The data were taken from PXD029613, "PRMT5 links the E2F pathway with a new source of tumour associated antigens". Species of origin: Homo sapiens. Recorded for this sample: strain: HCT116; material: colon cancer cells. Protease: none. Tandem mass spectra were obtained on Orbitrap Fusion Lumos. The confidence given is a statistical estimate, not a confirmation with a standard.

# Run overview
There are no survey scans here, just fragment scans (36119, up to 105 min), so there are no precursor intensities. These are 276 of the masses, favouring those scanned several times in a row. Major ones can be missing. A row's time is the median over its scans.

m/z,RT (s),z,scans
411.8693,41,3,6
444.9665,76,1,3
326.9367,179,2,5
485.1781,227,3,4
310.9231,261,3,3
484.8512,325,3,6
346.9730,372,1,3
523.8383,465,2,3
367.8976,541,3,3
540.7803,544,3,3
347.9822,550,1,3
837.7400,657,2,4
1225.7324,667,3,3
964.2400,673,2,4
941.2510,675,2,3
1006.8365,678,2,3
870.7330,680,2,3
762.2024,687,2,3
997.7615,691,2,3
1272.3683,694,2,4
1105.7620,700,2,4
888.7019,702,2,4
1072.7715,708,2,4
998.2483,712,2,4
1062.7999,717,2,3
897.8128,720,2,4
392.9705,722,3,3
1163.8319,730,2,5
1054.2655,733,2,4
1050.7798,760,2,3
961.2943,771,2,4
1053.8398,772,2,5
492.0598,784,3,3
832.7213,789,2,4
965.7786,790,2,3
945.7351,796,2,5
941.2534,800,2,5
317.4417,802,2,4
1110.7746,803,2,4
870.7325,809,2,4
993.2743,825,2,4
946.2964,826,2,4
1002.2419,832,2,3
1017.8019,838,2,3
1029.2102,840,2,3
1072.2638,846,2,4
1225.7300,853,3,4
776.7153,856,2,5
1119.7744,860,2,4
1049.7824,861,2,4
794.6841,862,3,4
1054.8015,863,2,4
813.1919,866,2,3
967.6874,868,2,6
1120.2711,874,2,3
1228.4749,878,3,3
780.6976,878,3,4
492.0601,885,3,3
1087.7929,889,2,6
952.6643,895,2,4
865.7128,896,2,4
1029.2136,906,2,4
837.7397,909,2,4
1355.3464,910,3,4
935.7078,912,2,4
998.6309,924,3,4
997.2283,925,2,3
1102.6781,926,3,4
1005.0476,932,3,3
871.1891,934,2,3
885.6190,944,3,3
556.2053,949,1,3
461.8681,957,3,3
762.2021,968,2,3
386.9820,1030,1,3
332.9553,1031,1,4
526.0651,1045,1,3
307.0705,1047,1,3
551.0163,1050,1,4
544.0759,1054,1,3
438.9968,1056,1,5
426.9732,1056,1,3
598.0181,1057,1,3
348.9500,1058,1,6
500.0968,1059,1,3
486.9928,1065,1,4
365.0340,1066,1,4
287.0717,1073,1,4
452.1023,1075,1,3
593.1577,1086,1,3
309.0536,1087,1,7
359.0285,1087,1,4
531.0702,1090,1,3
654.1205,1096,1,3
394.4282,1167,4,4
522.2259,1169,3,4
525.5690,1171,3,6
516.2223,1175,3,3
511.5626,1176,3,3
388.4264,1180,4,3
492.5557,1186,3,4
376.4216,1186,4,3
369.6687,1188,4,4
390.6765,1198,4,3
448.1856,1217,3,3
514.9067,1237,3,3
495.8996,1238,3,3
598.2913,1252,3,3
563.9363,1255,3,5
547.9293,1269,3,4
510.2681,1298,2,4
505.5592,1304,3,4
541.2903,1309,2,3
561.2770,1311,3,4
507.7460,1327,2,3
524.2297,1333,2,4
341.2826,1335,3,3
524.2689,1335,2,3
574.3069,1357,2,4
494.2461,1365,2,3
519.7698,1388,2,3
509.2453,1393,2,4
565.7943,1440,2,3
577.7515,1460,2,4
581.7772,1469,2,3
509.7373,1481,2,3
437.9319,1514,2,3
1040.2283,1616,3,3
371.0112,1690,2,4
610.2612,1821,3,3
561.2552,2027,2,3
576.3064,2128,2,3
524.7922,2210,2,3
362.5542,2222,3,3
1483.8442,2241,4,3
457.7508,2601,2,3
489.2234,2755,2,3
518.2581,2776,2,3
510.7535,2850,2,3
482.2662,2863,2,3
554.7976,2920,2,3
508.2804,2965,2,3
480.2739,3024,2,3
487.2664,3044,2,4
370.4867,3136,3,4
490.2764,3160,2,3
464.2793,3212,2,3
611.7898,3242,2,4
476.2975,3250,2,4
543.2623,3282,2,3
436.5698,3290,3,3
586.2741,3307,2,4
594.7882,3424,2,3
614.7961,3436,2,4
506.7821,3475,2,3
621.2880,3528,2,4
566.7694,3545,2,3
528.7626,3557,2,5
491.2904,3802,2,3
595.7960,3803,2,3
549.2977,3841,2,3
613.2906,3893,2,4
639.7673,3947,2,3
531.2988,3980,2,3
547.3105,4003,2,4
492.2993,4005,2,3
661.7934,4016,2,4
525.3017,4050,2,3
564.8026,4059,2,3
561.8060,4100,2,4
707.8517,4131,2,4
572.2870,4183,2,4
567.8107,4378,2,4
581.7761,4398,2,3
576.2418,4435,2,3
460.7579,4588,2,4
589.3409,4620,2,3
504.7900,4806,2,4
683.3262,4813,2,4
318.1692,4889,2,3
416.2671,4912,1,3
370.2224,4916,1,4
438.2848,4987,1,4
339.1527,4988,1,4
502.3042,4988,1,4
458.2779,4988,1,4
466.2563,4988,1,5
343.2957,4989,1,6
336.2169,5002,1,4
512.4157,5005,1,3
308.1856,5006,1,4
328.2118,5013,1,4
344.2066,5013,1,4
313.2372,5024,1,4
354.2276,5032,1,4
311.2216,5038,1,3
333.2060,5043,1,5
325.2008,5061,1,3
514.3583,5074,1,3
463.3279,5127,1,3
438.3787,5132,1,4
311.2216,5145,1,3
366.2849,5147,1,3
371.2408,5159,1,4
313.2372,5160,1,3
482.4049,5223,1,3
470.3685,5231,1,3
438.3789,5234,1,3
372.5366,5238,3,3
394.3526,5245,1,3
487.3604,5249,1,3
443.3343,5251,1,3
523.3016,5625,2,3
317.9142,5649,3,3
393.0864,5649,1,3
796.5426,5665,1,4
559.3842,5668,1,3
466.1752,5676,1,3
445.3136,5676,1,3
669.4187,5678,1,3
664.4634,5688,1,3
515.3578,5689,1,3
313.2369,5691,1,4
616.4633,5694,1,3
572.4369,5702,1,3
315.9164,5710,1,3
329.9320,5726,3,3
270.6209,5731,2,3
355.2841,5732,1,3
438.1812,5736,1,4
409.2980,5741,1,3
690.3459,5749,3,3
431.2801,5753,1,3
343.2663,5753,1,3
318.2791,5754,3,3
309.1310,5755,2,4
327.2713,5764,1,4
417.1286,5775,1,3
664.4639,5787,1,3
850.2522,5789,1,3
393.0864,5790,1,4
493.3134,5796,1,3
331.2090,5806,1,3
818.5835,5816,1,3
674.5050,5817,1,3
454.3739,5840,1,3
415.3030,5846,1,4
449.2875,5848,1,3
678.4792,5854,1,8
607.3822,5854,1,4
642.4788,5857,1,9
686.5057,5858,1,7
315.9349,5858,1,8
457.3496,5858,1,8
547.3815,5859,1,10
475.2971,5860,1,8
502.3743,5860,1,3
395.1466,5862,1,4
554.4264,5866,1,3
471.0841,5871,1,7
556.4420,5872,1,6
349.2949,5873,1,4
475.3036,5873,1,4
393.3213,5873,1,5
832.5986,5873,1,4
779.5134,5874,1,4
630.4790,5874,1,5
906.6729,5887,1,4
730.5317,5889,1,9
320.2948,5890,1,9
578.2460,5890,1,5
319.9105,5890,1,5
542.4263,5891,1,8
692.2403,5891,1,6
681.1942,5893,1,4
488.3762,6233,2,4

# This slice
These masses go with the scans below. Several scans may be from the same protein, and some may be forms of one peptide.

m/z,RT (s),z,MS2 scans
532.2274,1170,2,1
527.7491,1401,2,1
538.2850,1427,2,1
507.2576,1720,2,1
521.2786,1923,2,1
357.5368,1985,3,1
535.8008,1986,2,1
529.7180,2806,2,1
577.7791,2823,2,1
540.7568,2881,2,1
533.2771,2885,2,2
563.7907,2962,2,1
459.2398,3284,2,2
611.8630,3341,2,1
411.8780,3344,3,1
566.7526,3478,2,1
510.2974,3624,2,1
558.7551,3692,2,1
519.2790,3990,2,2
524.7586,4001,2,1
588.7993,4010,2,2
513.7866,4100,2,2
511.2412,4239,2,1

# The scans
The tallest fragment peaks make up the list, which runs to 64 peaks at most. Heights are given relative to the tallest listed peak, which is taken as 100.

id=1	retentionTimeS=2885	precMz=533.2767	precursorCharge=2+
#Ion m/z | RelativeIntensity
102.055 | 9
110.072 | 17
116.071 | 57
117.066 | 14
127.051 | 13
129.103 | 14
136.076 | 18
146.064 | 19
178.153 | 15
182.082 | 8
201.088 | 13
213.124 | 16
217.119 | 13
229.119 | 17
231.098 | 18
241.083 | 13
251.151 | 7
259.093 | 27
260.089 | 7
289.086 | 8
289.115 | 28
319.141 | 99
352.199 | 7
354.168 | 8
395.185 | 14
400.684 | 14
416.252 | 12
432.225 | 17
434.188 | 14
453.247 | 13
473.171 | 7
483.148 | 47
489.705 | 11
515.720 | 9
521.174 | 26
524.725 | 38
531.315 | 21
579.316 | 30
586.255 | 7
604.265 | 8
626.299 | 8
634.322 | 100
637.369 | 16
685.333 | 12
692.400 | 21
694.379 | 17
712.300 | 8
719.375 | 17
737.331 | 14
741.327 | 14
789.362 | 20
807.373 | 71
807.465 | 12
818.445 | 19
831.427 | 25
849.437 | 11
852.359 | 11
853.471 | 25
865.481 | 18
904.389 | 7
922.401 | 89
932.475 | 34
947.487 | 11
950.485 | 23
Assigned peaks: 116.071: y1 +P, 217.119: y2 +T, 531.315: y5 +SKV, 694.379: y6 +Y, 807.465: y7 +L, 259.093: b2 +EE, 849.437: b7, 950.485: b8 +T, 241.083: b2-18, 354.168: b3-18, 604.265: b5-18, 831.427: b7-18, 932.475: b8-18, 102.055: a1, 231.098: a2, 416.252: internal SKVT, 136.076: Y immonium
Candidate: EELYSKVTP (99%)
From: Ubiquitin-associated and SH3 domain-containing protein B (UBASH3B, Q8TF42)

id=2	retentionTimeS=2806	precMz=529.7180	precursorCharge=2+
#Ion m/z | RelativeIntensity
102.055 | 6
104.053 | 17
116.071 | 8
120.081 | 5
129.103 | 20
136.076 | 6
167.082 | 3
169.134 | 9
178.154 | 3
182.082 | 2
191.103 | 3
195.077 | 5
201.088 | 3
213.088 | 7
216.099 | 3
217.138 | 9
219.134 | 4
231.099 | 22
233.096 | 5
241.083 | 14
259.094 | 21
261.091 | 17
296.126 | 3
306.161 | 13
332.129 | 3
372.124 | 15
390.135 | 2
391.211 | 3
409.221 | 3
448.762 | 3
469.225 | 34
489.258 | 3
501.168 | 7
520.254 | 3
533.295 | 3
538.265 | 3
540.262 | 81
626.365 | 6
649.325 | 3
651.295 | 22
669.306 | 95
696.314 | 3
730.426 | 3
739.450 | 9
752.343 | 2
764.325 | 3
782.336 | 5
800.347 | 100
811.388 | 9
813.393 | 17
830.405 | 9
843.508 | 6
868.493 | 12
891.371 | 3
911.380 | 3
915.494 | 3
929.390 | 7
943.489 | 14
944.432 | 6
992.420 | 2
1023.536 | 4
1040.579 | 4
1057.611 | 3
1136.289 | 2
Assigned peaks: 306.161: y2 +RM, 469.225: y3 +Y, 540.262: y4 +A, 669.306: y5 +E, 800.347: y6 +M, 929.390: y7 +E, 259.094: b2 +EE, 390.135: b3 +M, 651.295: y5-18, 782.336: y6-18, 911.380: y7-18, 241.083: b2-18, 372.124: b3-18, 501.168: b4-18, 891.371: b7-18, 102.055: a1, 231.099: a2, 201.088: internal EA, 233.096: internal EM-28, 261.091: internal EM, 332.129: internal MEA, 391.211: internal AYR, 520.254: internal EAYR, 104.053: M immonium, 136.076: Y immonium
Candidate: EEMEAYRM (99%)
From: Pre-mRNA-splicing factor SLU7 (SLU7, O95391)

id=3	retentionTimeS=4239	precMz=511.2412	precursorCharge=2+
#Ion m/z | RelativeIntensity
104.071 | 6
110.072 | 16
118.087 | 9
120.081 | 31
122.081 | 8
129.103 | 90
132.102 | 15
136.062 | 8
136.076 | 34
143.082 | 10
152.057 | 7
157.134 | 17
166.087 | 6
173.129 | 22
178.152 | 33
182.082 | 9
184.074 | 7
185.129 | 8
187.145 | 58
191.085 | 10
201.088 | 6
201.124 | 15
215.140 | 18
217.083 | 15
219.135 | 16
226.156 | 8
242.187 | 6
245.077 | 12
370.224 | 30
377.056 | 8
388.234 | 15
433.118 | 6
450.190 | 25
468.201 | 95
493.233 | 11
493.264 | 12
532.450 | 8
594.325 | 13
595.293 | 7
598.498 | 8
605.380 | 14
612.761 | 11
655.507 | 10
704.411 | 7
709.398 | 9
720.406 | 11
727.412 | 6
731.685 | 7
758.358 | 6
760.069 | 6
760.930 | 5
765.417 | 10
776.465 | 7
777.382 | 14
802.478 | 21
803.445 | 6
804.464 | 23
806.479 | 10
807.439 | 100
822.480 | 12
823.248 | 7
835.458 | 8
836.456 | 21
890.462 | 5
Assigned peaks: -
Candidate: not identified

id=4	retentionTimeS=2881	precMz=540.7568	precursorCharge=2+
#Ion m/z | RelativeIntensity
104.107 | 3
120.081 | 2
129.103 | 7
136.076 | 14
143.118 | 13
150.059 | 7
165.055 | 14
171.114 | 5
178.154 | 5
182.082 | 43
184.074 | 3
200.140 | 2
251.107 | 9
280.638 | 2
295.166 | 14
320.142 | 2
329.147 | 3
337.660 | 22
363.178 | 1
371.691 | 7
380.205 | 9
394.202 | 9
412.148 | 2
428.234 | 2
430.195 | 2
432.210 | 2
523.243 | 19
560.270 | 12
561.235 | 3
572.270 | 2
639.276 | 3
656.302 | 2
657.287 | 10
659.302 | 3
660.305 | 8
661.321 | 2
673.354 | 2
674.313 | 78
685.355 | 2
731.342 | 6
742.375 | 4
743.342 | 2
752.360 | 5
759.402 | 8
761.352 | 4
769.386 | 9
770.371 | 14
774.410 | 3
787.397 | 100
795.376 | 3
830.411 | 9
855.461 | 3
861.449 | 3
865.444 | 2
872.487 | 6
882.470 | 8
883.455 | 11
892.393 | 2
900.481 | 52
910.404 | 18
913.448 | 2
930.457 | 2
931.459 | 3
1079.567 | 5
Assigned peaks: 150.059: y1 +M, 251.107: y2 +T, 795.376: y7, 910.404: y8 +D, 171.114: b2 +AV, 731.342: b7, 830.411: b8 +V, 931.459: b9 +T, 892.393: y8-18, 913.448: b9-18, 143.118: a2
Candidate: AVDGKEMVTM (90%)
From: ATP-dependent zinc metalloprotease YME1L1 (YME1L1, Q96TA2)

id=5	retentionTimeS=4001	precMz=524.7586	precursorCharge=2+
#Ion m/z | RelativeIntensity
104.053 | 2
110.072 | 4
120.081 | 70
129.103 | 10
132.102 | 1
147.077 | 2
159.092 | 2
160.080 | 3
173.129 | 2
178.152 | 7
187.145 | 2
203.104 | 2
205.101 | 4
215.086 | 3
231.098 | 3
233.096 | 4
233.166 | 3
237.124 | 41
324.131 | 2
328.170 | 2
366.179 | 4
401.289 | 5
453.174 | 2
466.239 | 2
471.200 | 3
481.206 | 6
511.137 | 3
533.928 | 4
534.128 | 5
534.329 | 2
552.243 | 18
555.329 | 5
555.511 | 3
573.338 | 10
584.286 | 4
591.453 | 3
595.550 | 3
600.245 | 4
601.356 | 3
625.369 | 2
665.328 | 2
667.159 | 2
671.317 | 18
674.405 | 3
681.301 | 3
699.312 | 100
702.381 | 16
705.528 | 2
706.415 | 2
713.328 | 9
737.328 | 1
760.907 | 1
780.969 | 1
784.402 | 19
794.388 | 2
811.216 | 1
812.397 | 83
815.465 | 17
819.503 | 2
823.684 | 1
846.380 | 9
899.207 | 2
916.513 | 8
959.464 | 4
Assigned peaks: 237.124: y2 +FA, 366.179: b3 +VEH, 481.206: b4 +D, 552.243: b5 +A, 699.312: b6 +F, 812.397: b7 +I, 959.464: b8 +F, 665.328: y6-18, 681.301: b6-18, 794.388: b7-18, 671.317: a6, 784.402: a7, 324.131: internal HDA, 453.174: internal EHDA, 471.200: internal HDAF, 110.072: H immonium, 120.081: F immonium
Candidate: VEHDAFIFA (99%)
From: Nuclear pore complex protein Nup160 (NUP160, Q12769)

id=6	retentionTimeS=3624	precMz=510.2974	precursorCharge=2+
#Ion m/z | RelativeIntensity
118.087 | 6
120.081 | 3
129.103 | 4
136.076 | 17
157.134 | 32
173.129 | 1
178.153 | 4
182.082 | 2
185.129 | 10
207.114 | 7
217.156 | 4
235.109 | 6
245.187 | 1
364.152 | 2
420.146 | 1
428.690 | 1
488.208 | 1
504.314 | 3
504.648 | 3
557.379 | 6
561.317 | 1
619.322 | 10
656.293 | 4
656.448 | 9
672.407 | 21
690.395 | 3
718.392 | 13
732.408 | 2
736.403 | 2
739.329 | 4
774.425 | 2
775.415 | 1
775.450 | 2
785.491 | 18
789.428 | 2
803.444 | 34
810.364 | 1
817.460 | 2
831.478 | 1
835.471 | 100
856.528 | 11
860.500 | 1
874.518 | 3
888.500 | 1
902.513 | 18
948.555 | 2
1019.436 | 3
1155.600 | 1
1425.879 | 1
Assigned peaks: 118.087: y1 +V, 217.156: y2 +V, 672.407: y6, 835.471: y7 +Y, 948.555: y8 +L, 185.129: b2 +AL, 561.317: b5 +YGR, 803.444: b7 +LE, 902.513: b8 +V, 817.460: y7-18, 157.134: a2, 775.450: a7, 874.518: a8, 136.076: Y immonium
Candidate: ALYGRLEVV (99%)
From: Ankyrin repeat and SAM domain-containing protein 1A (ANKS1A, Q92625)

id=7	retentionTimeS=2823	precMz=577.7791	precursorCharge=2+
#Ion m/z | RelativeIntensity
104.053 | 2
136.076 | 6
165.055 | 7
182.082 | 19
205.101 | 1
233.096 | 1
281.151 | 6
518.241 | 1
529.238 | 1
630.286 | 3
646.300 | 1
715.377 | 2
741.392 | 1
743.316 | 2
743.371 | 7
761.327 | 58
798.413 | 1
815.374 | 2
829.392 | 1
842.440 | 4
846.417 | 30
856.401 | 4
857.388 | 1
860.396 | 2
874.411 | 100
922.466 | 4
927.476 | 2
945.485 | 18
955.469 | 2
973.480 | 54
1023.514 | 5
Assigned peaks: 182.082: y1 +Y, 281.151: y2 +V, 922.466: y7, 1023.514: y8 +T, 233.096: b2 +MT, 518.241: b4 +ER, 646.300: b5 +Q, 761.327: b6 +D, 874.411: b7 +L, 973.480: b8 +V, 743.316: b6-18, 856.401: b7-18, 857.388: b7-17, 955.469: b8-18, 205.101: a2, 846.417: a7, 945.485: a8, 529.238: internal ERQD, 104.053: M immonium, 136.076: Y immonium
Candidate: MTERQDLVY (99%)
From: E3 ubiquitin-protein ligase UBR5 (UBR5, O95071)

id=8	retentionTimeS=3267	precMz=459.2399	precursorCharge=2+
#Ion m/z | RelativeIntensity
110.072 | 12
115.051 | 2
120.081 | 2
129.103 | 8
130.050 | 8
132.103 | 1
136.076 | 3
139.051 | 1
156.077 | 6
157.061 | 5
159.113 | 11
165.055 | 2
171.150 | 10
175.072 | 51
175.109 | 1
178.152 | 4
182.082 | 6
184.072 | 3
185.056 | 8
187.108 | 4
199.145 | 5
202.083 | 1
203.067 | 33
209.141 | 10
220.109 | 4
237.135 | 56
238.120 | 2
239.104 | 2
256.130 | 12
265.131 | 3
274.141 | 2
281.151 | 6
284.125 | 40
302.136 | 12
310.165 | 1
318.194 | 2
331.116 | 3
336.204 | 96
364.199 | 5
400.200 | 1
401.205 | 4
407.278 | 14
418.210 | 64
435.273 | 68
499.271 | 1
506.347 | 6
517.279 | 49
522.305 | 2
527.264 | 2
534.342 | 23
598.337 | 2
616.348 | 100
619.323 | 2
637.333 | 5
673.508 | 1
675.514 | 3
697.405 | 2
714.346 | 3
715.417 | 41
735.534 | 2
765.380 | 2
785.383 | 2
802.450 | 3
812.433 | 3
Assigned peaks: 182.082: y1 +Y, 281.151: y2 +V, 418.210: y3 +H, 517.279: y4 +V, 616.348: y5 +V, 715.417: y6 +V, 802.450: y7 +S, 203.067: b2 +DS, 302.136: b3 +V, 401.205: b4 +V, 637.333: b6 +VH, 400.200: y3-18, 499.271: y4-18, 185.056: b2-18, 284.125: b3-18, 619.323: b6-18, 310.165: b6-18^2+, 175.072: a2, 274.141: a3, 159.113: internal SV-28, 171.150: internal VV-28, 187.108: internal SV, 199.145: internal VV, 209.141: internal VH-28, 237.135: internal VH, 336.204: internal VVH, 435.273: internal VVVH, 110.072: H immonium, 136.076: Y immonium
Candidate: DSVVVHVY (99%)
From: Ubiquitin carboxyl-terminal hydrolase 19 (USP19, O94966)

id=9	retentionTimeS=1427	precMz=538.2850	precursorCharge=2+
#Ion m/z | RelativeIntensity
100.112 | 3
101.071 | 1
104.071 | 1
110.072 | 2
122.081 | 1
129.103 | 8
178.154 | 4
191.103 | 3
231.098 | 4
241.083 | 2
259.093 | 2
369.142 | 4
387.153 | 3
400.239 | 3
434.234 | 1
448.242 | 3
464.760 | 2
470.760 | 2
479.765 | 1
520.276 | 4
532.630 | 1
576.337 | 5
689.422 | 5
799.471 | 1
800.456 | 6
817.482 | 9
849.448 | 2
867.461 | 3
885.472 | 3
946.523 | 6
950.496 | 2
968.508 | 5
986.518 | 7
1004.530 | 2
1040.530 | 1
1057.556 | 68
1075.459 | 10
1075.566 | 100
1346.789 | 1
Assigned peaks: 191.103: y2 +TA, 448.242: y4 +KE, 576.337: y5 +K, 689.422: y6 +L, 817.482: y7 +Q, 946.523: y8 +E, 259.093: b2 +EE, 387.153: b3 +Q, 885.472: b7, 986.518: b8 +T, 799.471: y7-18, 800.456: y7-17, 400.239: y7-18^2+, 464.760: y8-18^2+, 241.083: b2-18, 369.142: b3-18, 867.461: b7-18, 434.234: b7-18^2+, 968.508: b8-18, 231.098: a2, 1075.566: precursor, 101.071: Q immonium
Candidate: EEQLKKETA (99%)
From: Rab GTPase-binding effector protein 1 (RABEP1, Q15276)

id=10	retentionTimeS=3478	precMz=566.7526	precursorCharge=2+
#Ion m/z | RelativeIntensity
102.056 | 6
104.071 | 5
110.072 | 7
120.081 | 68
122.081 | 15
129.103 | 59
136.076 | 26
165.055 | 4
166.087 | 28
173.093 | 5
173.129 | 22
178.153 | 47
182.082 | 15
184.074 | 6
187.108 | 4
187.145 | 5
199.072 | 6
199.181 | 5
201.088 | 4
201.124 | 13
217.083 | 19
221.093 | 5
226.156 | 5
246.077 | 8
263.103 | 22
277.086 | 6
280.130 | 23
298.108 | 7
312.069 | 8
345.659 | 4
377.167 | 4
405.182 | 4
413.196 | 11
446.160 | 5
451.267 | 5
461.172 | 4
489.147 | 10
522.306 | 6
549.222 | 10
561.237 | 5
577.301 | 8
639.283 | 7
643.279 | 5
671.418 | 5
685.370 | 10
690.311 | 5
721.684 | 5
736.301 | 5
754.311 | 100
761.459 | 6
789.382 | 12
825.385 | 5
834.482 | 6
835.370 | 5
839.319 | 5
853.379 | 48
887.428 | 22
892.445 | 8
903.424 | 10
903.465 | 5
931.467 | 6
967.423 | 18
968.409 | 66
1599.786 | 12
Assigned peaks: 166.087: y1 +F, 280.130: y2 +N, 277.086: b2 +M[Oxidation]E, 405.182: b3 +K, 639.283: b5 +SF, 754.311: b6 +D, 853.379: b7 +V, 967.423: b8 +N, 263.103: y2-17, 690.311: b6-64, 736.301: b6-18, 789.382: b7-64, 835.370: b7-18, 903.424: b8-64, 825.385: a7, 102.056: E immonium, 120.081: F immonium
Candidate: M[Oxidation]EKSFDVNF (99%)
From: Epidermal retinol dehydrogenase 2 (SDR16C5, Q8N3Y7)

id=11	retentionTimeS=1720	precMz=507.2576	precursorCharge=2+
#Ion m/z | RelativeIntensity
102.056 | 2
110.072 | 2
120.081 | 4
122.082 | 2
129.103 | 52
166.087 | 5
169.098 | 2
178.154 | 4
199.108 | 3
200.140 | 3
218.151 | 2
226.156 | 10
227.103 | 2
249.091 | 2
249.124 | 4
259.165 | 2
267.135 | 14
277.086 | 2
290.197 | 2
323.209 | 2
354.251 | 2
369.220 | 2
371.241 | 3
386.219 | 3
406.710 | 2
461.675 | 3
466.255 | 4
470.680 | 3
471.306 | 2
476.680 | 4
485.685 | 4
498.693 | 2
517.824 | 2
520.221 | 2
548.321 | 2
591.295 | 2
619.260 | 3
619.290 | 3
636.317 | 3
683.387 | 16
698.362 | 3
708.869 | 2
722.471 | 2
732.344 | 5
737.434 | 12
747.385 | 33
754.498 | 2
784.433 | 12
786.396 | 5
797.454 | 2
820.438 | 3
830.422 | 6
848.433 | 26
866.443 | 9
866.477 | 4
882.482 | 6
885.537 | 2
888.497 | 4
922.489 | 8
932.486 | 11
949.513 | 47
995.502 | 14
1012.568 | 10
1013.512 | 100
Assigned peaks: 166.087: y1 +F, 267.135: y2 +T, 737.434: y6, 369.220: y6^2+, 866.477: y7 +E, 277.086: b2 +M[Oxidation]E, 520.221: b4 +SR, 619.290: b5 +V, 747.385: b6 +K, 848.433: b7 +T, 249.124: y2-18, 683.387: b6-64, 784.433: b7-64, 830.422: b7-18, 249.091: a2, 591.295: a5, 820.438: a7, 1013.512: precursor, 471.306: internal SRVK, 102.056: E immonium, 120.081: F immonium
Candidate: M[Oxidation]ESRVKTF (99%)
From: WD repeat-containing protein 43 (WDR43, Q15061)

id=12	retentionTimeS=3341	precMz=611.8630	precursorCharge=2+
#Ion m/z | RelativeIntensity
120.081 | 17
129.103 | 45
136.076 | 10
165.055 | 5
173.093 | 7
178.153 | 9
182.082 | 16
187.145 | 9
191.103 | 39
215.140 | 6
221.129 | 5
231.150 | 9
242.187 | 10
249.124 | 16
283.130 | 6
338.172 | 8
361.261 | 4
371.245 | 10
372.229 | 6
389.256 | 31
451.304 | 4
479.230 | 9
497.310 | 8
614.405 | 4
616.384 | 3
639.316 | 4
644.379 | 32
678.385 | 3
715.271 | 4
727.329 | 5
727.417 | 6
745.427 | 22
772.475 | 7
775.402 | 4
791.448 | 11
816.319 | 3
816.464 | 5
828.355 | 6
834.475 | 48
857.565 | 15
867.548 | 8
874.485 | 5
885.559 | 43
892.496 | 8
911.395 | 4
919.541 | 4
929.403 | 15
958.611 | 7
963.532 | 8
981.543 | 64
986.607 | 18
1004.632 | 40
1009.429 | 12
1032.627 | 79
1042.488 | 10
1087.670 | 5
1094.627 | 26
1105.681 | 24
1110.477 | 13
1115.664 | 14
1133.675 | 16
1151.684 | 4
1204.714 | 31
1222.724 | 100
Assigned peaks: 191.103: y2 +TA, 338.172: y3 +F, 834.475: y8, 981.543: y9 +F, 1094.627: y10 +L, 242.187: b2 +KL, 389.256: b3 +F, 614.405: b5 +PK, 772.475: b7 +GT, 885.559: b8 +I, 1032.627: b9 +F, 1133.675: b10 +T, 173.093: y2-18, 816.464: y8-18, 963.532: y9-18, 371.245: b3-18, 372.229: b3-17, 867.548: b8-18, 1115.664: b10-18, 361.261: a3, 857.565: a8, 1004.632: a9, 1105.681: a10, 1222.724: precursor, 187.145: internal TI-28, 215.140: internal TI, 221.129: internal FT-28, 249.124: internal FT, 497.310: internal PKGTI, 644.379: internal PKGTIF, 120.081: F immonium
Candidate: KLFPKGTIFTA (99%)
From: Mitotic checkpoint serine/threonine-protein kinase BUB1 (BUB1, O43683)

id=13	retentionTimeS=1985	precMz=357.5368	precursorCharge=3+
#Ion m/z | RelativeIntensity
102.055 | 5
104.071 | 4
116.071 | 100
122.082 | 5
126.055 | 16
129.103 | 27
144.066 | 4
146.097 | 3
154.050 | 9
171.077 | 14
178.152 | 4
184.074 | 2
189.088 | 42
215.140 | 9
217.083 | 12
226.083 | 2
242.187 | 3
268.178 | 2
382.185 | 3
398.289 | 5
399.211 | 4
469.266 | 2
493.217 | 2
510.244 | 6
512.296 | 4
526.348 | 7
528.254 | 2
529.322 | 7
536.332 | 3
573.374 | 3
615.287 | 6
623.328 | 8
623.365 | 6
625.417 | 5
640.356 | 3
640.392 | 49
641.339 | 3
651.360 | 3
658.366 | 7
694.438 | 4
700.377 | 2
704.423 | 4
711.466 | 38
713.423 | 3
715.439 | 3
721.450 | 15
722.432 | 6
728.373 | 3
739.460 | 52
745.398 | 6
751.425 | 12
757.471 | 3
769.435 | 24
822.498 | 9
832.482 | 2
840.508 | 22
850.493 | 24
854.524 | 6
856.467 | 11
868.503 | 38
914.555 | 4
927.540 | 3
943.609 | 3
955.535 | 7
Assigned peaks: 116.071: y1 +P, 215.140: y2 +V, 854.524: y7, 217.083: b2 +SE, 615.287: b5 +NQR, 728.373: b6 +L, 856.467: b7 +K, 955.535: b8 +V, 469.266: b8-18^2+, 189.088: a2, 700.377: a6, 927.540: a8, 398.289: internal RLK, 399.211: internal NQR, 512.296: internal NQRL, 526.348: internal QRLK, 528.254: internal ENQR, 102.055: E immonium
Candidate: SENQRLKVP (98%)
From: Cyclic AMP-dependent transcription factor ATF-6 alpha (ATF6, P18850)

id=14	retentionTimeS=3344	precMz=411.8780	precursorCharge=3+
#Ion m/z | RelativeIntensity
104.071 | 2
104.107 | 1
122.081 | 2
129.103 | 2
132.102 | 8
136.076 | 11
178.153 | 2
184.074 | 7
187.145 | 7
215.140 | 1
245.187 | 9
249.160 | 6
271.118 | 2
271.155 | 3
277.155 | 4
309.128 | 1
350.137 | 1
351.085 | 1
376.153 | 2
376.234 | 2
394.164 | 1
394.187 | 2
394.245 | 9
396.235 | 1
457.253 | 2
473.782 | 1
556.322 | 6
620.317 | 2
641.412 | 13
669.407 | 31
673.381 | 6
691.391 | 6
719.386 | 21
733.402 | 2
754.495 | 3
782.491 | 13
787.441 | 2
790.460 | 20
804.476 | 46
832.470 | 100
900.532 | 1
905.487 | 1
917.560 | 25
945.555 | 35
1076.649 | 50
Assigned peaks: -
Candidate: unassigned

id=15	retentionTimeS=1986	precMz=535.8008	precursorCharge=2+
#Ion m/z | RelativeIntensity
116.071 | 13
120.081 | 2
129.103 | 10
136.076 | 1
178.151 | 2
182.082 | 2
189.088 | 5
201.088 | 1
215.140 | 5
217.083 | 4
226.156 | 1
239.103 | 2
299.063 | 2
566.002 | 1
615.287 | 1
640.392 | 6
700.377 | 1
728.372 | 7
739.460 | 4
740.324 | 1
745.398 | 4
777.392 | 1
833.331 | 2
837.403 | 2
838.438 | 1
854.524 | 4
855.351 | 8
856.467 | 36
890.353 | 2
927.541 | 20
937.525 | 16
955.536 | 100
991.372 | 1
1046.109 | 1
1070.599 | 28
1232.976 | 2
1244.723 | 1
Same neutral mass as scan 13, at another charge and at about the same time. The peaks in common include scan 13's b2, b5, b6, b7, b8, y1, y2 and y7.
Assigned peaks: 116.071: y1 +P, 215.140: y2 +V, 854.524: y7, 217.083: b2 +SE, 615.287: b5 +NQR, 728.372: b6 +L, 856.467: b7 +K, 955.536: b8 +V, 937.525: b8-18, 189.088: a2, 700.377: a6, 927.541: a8, 1070.599: precursor
Candidate: SENQRLKVP (99%)
From: Cyclic AMP-dependent transcription factor ATF-6 alpha (ATF6, P18850)
Likely also present: DTDDRTEGY, charge 2, m/z 536.21; its peaks: 182.082: y1, 239.103: y2, 740.324: y6, 833.331: b7, 855.351: y7, 890.353: b8

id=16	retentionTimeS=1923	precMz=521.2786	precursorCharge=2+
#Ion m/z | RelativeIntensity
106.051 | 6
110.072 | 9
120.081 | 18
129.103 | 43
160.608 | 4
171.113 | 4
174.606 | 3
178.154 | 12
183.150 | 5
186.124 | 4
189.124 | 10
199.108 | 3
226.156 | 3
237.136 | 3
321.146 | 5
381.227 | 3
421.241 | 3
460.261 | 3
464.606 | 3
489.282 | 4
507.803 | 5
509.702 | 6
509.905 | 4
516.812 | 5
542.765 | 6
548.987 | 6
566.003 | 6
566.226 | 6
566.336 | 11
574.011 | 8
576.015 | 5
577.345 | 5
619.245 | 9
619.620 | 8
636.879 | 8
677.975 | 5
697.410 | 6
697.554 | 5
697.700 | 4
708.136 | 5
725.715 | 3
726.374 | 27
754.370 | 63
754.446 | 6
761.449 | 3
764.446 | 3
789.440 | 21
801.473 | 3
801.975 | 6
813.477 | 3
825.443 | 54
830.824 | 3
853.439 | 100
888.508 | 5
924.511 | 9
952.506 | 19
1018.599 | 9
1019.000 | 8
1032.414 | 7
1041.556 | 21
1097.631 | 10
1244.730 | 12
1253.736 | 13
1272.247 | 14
Assigned peaks: 189.124: y2 +VA, 421.241: y7^2+, 321.146: b5^2+, 754.370: b6 +L, 853.439: b7 +V, 952.506: b8 +V, 171.113: y2-18, 789.440: b7-64, 888.508: b8-64, 726.374: a6, 825.443: a7, 924.511: a8, 489.282: precursor-64^2+, 1041.556: precursor, 110.072: H immonium
Candidate: AEHRM[Oxidation]LVVA (98%)
From: E3 ubiquitin-protein ligase UBR5 (UBR5, O95071)

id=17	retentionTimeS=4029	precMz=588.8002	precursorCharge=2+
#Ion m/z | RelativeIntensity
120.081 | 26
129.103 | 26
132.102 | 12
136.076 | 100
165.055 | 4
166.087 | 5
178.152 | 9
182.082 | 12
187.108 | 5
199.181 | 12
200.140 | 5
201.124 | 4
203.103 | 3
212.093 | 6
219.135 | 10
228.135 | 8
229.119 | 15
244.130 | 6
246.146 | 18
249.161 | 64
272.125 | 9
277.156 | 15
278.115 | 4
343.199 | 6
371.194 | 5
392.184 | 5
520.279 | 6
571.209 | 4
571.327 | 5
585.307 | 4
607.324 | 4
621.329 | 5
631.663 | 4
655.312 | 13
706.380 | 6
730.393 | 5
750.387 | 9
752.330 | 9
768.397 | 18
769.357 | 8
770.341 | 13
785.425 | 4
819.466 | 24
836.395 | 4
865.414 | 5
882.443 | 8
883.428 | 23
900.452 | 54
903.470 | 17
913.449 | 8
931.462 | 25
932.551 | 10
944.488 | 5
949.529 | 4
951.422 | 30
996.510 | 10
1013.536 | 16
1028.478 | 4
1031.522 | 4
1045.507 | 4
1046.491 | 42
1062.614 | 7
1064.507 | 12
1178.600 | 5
Assigned peaks: 132.102: y1 +L, 246.146: y2 +N, 785.425: y6, 900.452: y7 +D, 1013.536: y8 +L, 277.156: b2 +YL, 392.184: b3 +D, 520.279: b4 +K, 621.329: b5 +T, 768.397: b6 +F, 931.462: b7 +Y, 1045.507: b8 +N, 228.135: y2-18, 229.119: y2-17, 882.443: y7-18, 883.428: y7-17, 996.510: y8-17, 750.387: b6-18, 913.449: b7-18, 1028.478: b8-17, 249.161: a2, 903.470: a7, 244.130: internal DK, 278.115: internal YN, 120.081: F immonium, 136.076: Y immonium
Candidate: YLDKTFYNL (99%)
From: WASH complex subunit 4 (WASHC4, Q2M389)

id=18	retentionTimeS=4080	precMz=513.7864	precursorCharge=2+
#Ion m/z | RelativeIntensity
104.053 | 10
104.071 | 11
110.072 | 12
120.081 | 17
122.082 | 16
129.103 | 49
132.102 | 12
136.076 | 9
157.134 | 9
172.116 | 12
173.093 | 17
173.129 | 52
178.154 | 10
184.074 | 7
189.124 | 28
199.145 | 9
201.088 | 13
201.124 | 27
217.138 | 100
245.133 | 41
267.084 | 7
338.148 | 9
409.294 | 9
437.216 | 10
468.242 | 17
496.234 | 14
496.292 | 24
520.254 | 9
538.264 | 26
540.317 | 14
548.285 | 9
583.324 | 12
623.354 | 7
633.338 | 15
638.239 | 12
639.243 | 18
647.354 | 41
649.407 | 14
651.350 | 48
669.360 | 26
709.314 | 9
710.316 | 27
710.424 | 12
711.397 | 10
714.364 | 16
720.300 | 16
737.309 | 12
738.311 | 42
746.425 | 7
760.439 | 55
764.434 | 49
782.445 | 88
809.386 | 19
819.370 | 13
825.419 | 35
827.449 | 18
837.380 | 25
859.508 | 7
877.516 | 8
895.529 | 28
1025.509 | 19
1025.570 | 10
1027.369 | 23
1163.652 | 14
Assigned peaks: 132.102: y1 +L, 540.317: y5, 669.360: y6 +E, 782.445: y7 +L, 895.529: y8 +L, 245.133: b2 +ML, 651.350: y6-18, 764.434: y7-18, 877.516: y8-18, 217.138: a2, 437.216: internal LEGH, 104.053: M immonium, 110.072: H immonium
Candidate: MLLEGHTLL (95%)
From: Spatacsin (SPG11, Q96JI7)

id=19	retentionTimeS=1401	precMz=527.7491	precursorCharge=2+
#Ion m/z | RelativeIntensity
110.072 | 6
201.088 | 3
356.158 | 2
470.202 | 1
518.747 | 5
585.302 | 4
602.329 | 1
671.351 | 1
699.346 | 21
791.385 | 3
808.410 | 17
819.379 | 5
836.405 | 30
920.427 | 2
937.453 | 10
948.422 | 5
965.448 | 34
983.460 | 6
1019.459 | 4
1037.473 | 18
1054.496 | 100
Assigned peaks: 356.158: y3 +HEA, 470.202: y4 +N, 585.302: b5, 699.346: b6 +N, 836.405: b7 +H, 965.448: b8 +E, 201.088: y2-18, 819.379: b7-17, 948.422: b8-17, 671.351: a6, 808.410: a7, 937.453: a8, 518.747: precursor-18^2+, 1054.496: precursor, 110.072: H immonium
Candidate: REIGENHEA (99%)
From: Spatacsin (SPG11, Q96JI7)

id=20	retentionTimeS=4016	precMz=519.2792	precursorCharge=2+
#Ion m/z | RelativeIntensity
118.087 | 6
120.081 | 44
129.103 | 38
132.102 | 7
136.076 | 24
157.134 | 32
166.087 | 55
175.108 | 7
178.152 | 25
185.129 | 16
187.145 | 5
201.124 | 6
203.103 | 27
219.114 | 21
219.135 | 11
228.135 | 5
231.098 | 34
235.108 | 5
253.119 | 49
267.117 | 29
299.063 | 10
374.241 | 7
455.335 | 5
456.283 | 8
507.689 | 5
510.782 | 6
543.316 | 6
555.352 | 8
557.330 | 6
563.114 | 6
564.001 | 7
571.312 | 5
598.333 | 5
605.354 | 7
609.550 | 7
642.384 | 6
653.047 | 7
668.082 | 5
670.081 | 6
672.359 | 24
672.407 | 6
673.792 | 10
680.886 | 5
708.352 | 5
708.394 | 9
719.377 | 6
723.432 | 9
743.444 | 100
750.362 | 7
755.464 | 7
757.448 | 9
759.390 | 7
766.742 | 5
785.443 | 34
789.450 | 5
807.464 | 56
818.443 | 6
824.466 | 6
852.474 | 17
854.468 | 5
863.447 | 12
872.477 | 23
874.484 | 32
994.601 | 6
Assigned peaks: 166.087: y1 +F, 253.119: y2 +S, 708.394: y6, 807.464: y7 +V, 231.098: b2 +TE, 557.330: b5 +VKV, 672.359: b6 +D, 785.443: b7 +I, 872.477: b8 +S, 235.108: y2-18, 789.450: y7-18, 854.468: b8-18, 203.103: a2, 757.448: a7, 456.283: internal EVKV, 120.081: F immonium
Candidate: TEVKVDISF (99%)
From: Terminal nucleotidyltransferase 4B (TENT4B, Q8NDF8) (or a close relative)

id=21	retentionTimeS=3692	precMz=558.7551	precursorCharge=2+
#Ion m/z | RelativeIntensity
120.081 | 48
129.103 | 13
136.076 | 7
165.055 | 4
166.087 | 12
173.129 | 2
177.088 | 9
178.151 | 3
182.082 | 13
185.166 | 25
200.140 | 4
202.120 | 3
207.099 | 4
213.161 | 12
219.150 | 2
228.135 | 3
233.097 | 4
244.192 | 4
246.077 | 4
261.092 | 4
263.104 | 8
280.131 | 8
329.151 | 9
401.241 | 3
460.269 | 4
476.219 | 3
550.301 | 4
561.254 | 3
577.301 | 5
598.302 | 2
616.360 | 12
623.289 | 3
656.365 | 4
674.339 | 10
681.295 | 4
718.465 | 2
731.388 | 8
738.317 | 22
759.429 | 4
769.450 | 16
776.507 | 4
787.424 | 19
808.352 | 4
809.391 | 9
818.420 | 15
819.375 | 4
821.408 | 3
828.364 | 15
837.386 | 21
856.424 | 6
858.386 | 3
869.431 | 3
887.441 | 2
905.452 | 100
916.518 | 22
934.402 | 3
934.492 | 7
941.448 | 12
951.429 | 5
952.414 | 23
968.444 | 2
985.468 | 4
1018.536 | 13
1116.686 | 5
Against scan 10, this peptide measures about 16.00 Da lighter. Recurring here: scan 10's y1 and y2. Moved by the same mass: that scan's b2 to 261.092, b5 to 623.289, b6 to 738.317, b7 to 837.386, b8 to 951.429.
Assigned peaks: 166.087: y1 +F, 280.131: y2 +N, 856.424: y7, 985.468: y8 +E, 261.092: b2 +ME, 476.219: b4 +KS, 623.289: b5 +F, 738.317: b6 +D, 837.386: b7 +V, 951.429: b8 +N, 263.104: y2-17, 968.444: y8-17, 819.375: b7-18, 934.402: b8-17, 233.097: a2, 809.391: a7, 120.081: F immonium
Candidate: MEKSFDVNF (99%)
From: Epidermal retinol dehydrogenase 2 (SDR16C5, Q8N3Y7)
Likely also present: VLSSDGVWRV, charge 2, m/z 559.30; its peaks: 213.161: b2, 460.269: y3, 616.360: y5, 731.388: y6, 818.420: y7, 905.452: y8, 1018.536: y9

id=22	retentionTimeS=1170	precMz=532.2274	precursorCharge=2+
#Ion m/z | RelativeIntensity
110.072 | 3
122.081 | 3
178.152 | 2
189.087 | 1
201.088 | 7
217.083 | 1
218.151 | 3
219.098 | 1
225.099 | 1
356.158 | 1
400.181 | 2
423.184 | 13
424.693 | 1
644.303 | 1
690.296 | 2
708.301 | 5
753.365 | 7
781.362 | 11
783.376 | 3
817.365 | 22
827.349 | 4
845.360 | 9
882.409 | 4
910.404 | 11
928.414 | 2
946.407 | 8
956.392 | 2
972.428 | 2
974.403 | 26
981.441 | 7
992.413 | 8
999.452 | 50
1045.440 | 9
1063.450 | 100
Assigned peaks: 219.098: y2 +EA, 356.158: y3 +H, 217.083: b2 +SE, 708.301: b6, 845.360: b7 +H, 423.184: b7^2+, 974.403: b8 +E, 201.088: y2-18, 783.376: y7-64, 644.303: b6-64, 690.296: b6-18, 781.362: b7-64, 827.349: b7-18, 910.404: b8-64, 956.392: b8-18, 189.087: a2, 817.365: a7, 946.407: a8, 1063.450: precursor, 110.072: H immonium
Candidate: SEM[Oxidation]RTSHEA (99%)
From: Lethal(3)malignant brain tumor-like protein 3 (L3MBTL3, Q96JM7)

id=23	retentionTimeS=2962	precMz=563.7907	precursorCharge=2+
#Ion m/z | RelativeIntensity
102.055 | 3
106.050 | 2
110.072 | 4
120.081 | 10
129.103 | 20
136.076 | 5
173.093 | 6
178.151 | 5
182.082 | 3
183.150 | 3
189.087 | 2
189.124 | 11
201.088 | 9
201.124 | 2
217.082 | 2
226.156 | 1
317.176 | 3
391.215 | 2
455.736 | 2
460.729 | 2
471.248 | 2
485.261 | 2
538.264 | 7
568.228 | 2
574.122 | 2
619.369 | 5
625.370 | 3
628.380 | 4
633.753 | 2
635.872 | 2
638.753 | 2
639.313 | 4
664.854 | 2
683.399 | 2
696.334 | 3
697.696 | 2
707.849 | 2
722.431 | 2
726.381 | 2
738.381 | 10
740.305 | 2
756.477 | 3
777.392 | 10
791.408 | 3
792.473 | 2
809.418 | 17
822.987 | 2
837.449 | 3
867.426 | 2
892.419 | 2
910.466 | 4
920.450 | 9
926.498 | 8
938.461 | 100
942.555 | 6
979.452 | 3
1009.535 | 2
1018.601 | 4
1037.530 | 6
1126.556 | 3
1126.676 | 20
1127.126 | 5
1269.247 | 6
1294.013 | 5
Assigned peaks: 189.124: y2 +VA, 726.381: y7, 926.498: y9 +SI, 201.088: b2 +AE, 538.264: b5 +SIH, 639.313: b6 +T, 696.334: b7 +G, 809.418: b8 +L, 938.461: b9 +E, 1037.530: b10 +V, 791.408: b8-18, 920.450: b9-18, 460.729: b9-18^2+, 173.093: a2, 910.466: a9, 1009.535: a10, 189.087: internal ES-28, 201.124: internal SI, 217.082: internal ES, 102.055: E immonium, 110.072: H immonium
Candidate: AESIHTGLEVA (99%)
From: Serine/threonine-protein kinase PLK4 (PLK4, O00444)

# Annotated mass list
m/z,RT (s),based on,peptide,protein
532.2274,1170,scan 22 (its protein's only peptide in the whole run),SEM[Oxidation]RTSHEA,L3MBTL3 (rests on one peptide)
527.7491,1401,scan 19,REIGENHEA,SPG11
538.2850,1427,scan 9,EEQLKKETA,RABEP1
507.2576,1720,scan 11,M[Oxidation]ESRVKTF,WDR43
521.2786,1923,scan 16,AEHRM[Oxidation]LVVA,UBR5
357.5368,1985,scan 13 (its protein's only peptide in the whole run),SENQRLKVP,ATF6 (rests on one peptide)
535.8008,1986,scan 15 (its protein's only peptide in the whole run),SENQRLKVP,ATF6 (rests on one peptide)
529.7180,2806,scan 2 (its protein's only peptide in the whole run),EEMEAYRM,SLU7 (rests on one peptide)
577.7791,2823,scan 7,MTERQDLVY,UBR5
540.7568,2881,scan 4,AVDGKEMVTM,YME1L1
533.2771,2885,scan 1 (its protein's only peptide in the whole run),EELYSKVTP,UBASH3B (rests on one peptide)
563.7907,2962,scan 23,AESIHTGLEVA,PLK4
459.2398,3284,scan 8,DSVVVHVY,USP19
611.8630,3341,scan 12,KLFPKGTIFTA,BUB1
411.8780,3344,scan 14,unassigned,-
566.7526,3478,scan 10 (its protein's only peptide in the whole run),M[Oxidation]EKSFDVNF,SDR16C5 (rests on one peptide)
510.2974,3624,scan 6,ALYGRLEVV,ANKS1A
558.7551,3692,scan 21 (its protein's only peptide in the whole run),MEKSFDVNF,SDR16C5 (rests on one peptide)
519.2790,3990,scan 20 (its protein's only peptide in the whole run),TEVKVDISF,TENT4B (or a close relative) (rests on one peptide)
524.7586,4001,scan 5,VEHDAFIFA,NUP160
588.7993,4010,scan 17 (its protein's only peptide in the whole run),YLDKTFYNL,WASHC4 (rests on one peptide)
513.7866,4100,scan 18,MLLEGHTLL,SPG11
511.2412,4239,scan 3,unassigned,-

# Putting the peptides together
- Scans 7 and 16: 2 peptides of E3 ubiquitin-protein ligase UBR5 (UBR5, O95071). These scans cover residues 2639-2647 and 2723-2731 of its 2799 residues.
- Scans 18 and 19: 2 peptides of Spatacsin (SPG11, Q96JI7). These scans cover residues 1075-1083 and 2229-2237 of its 2443 residues.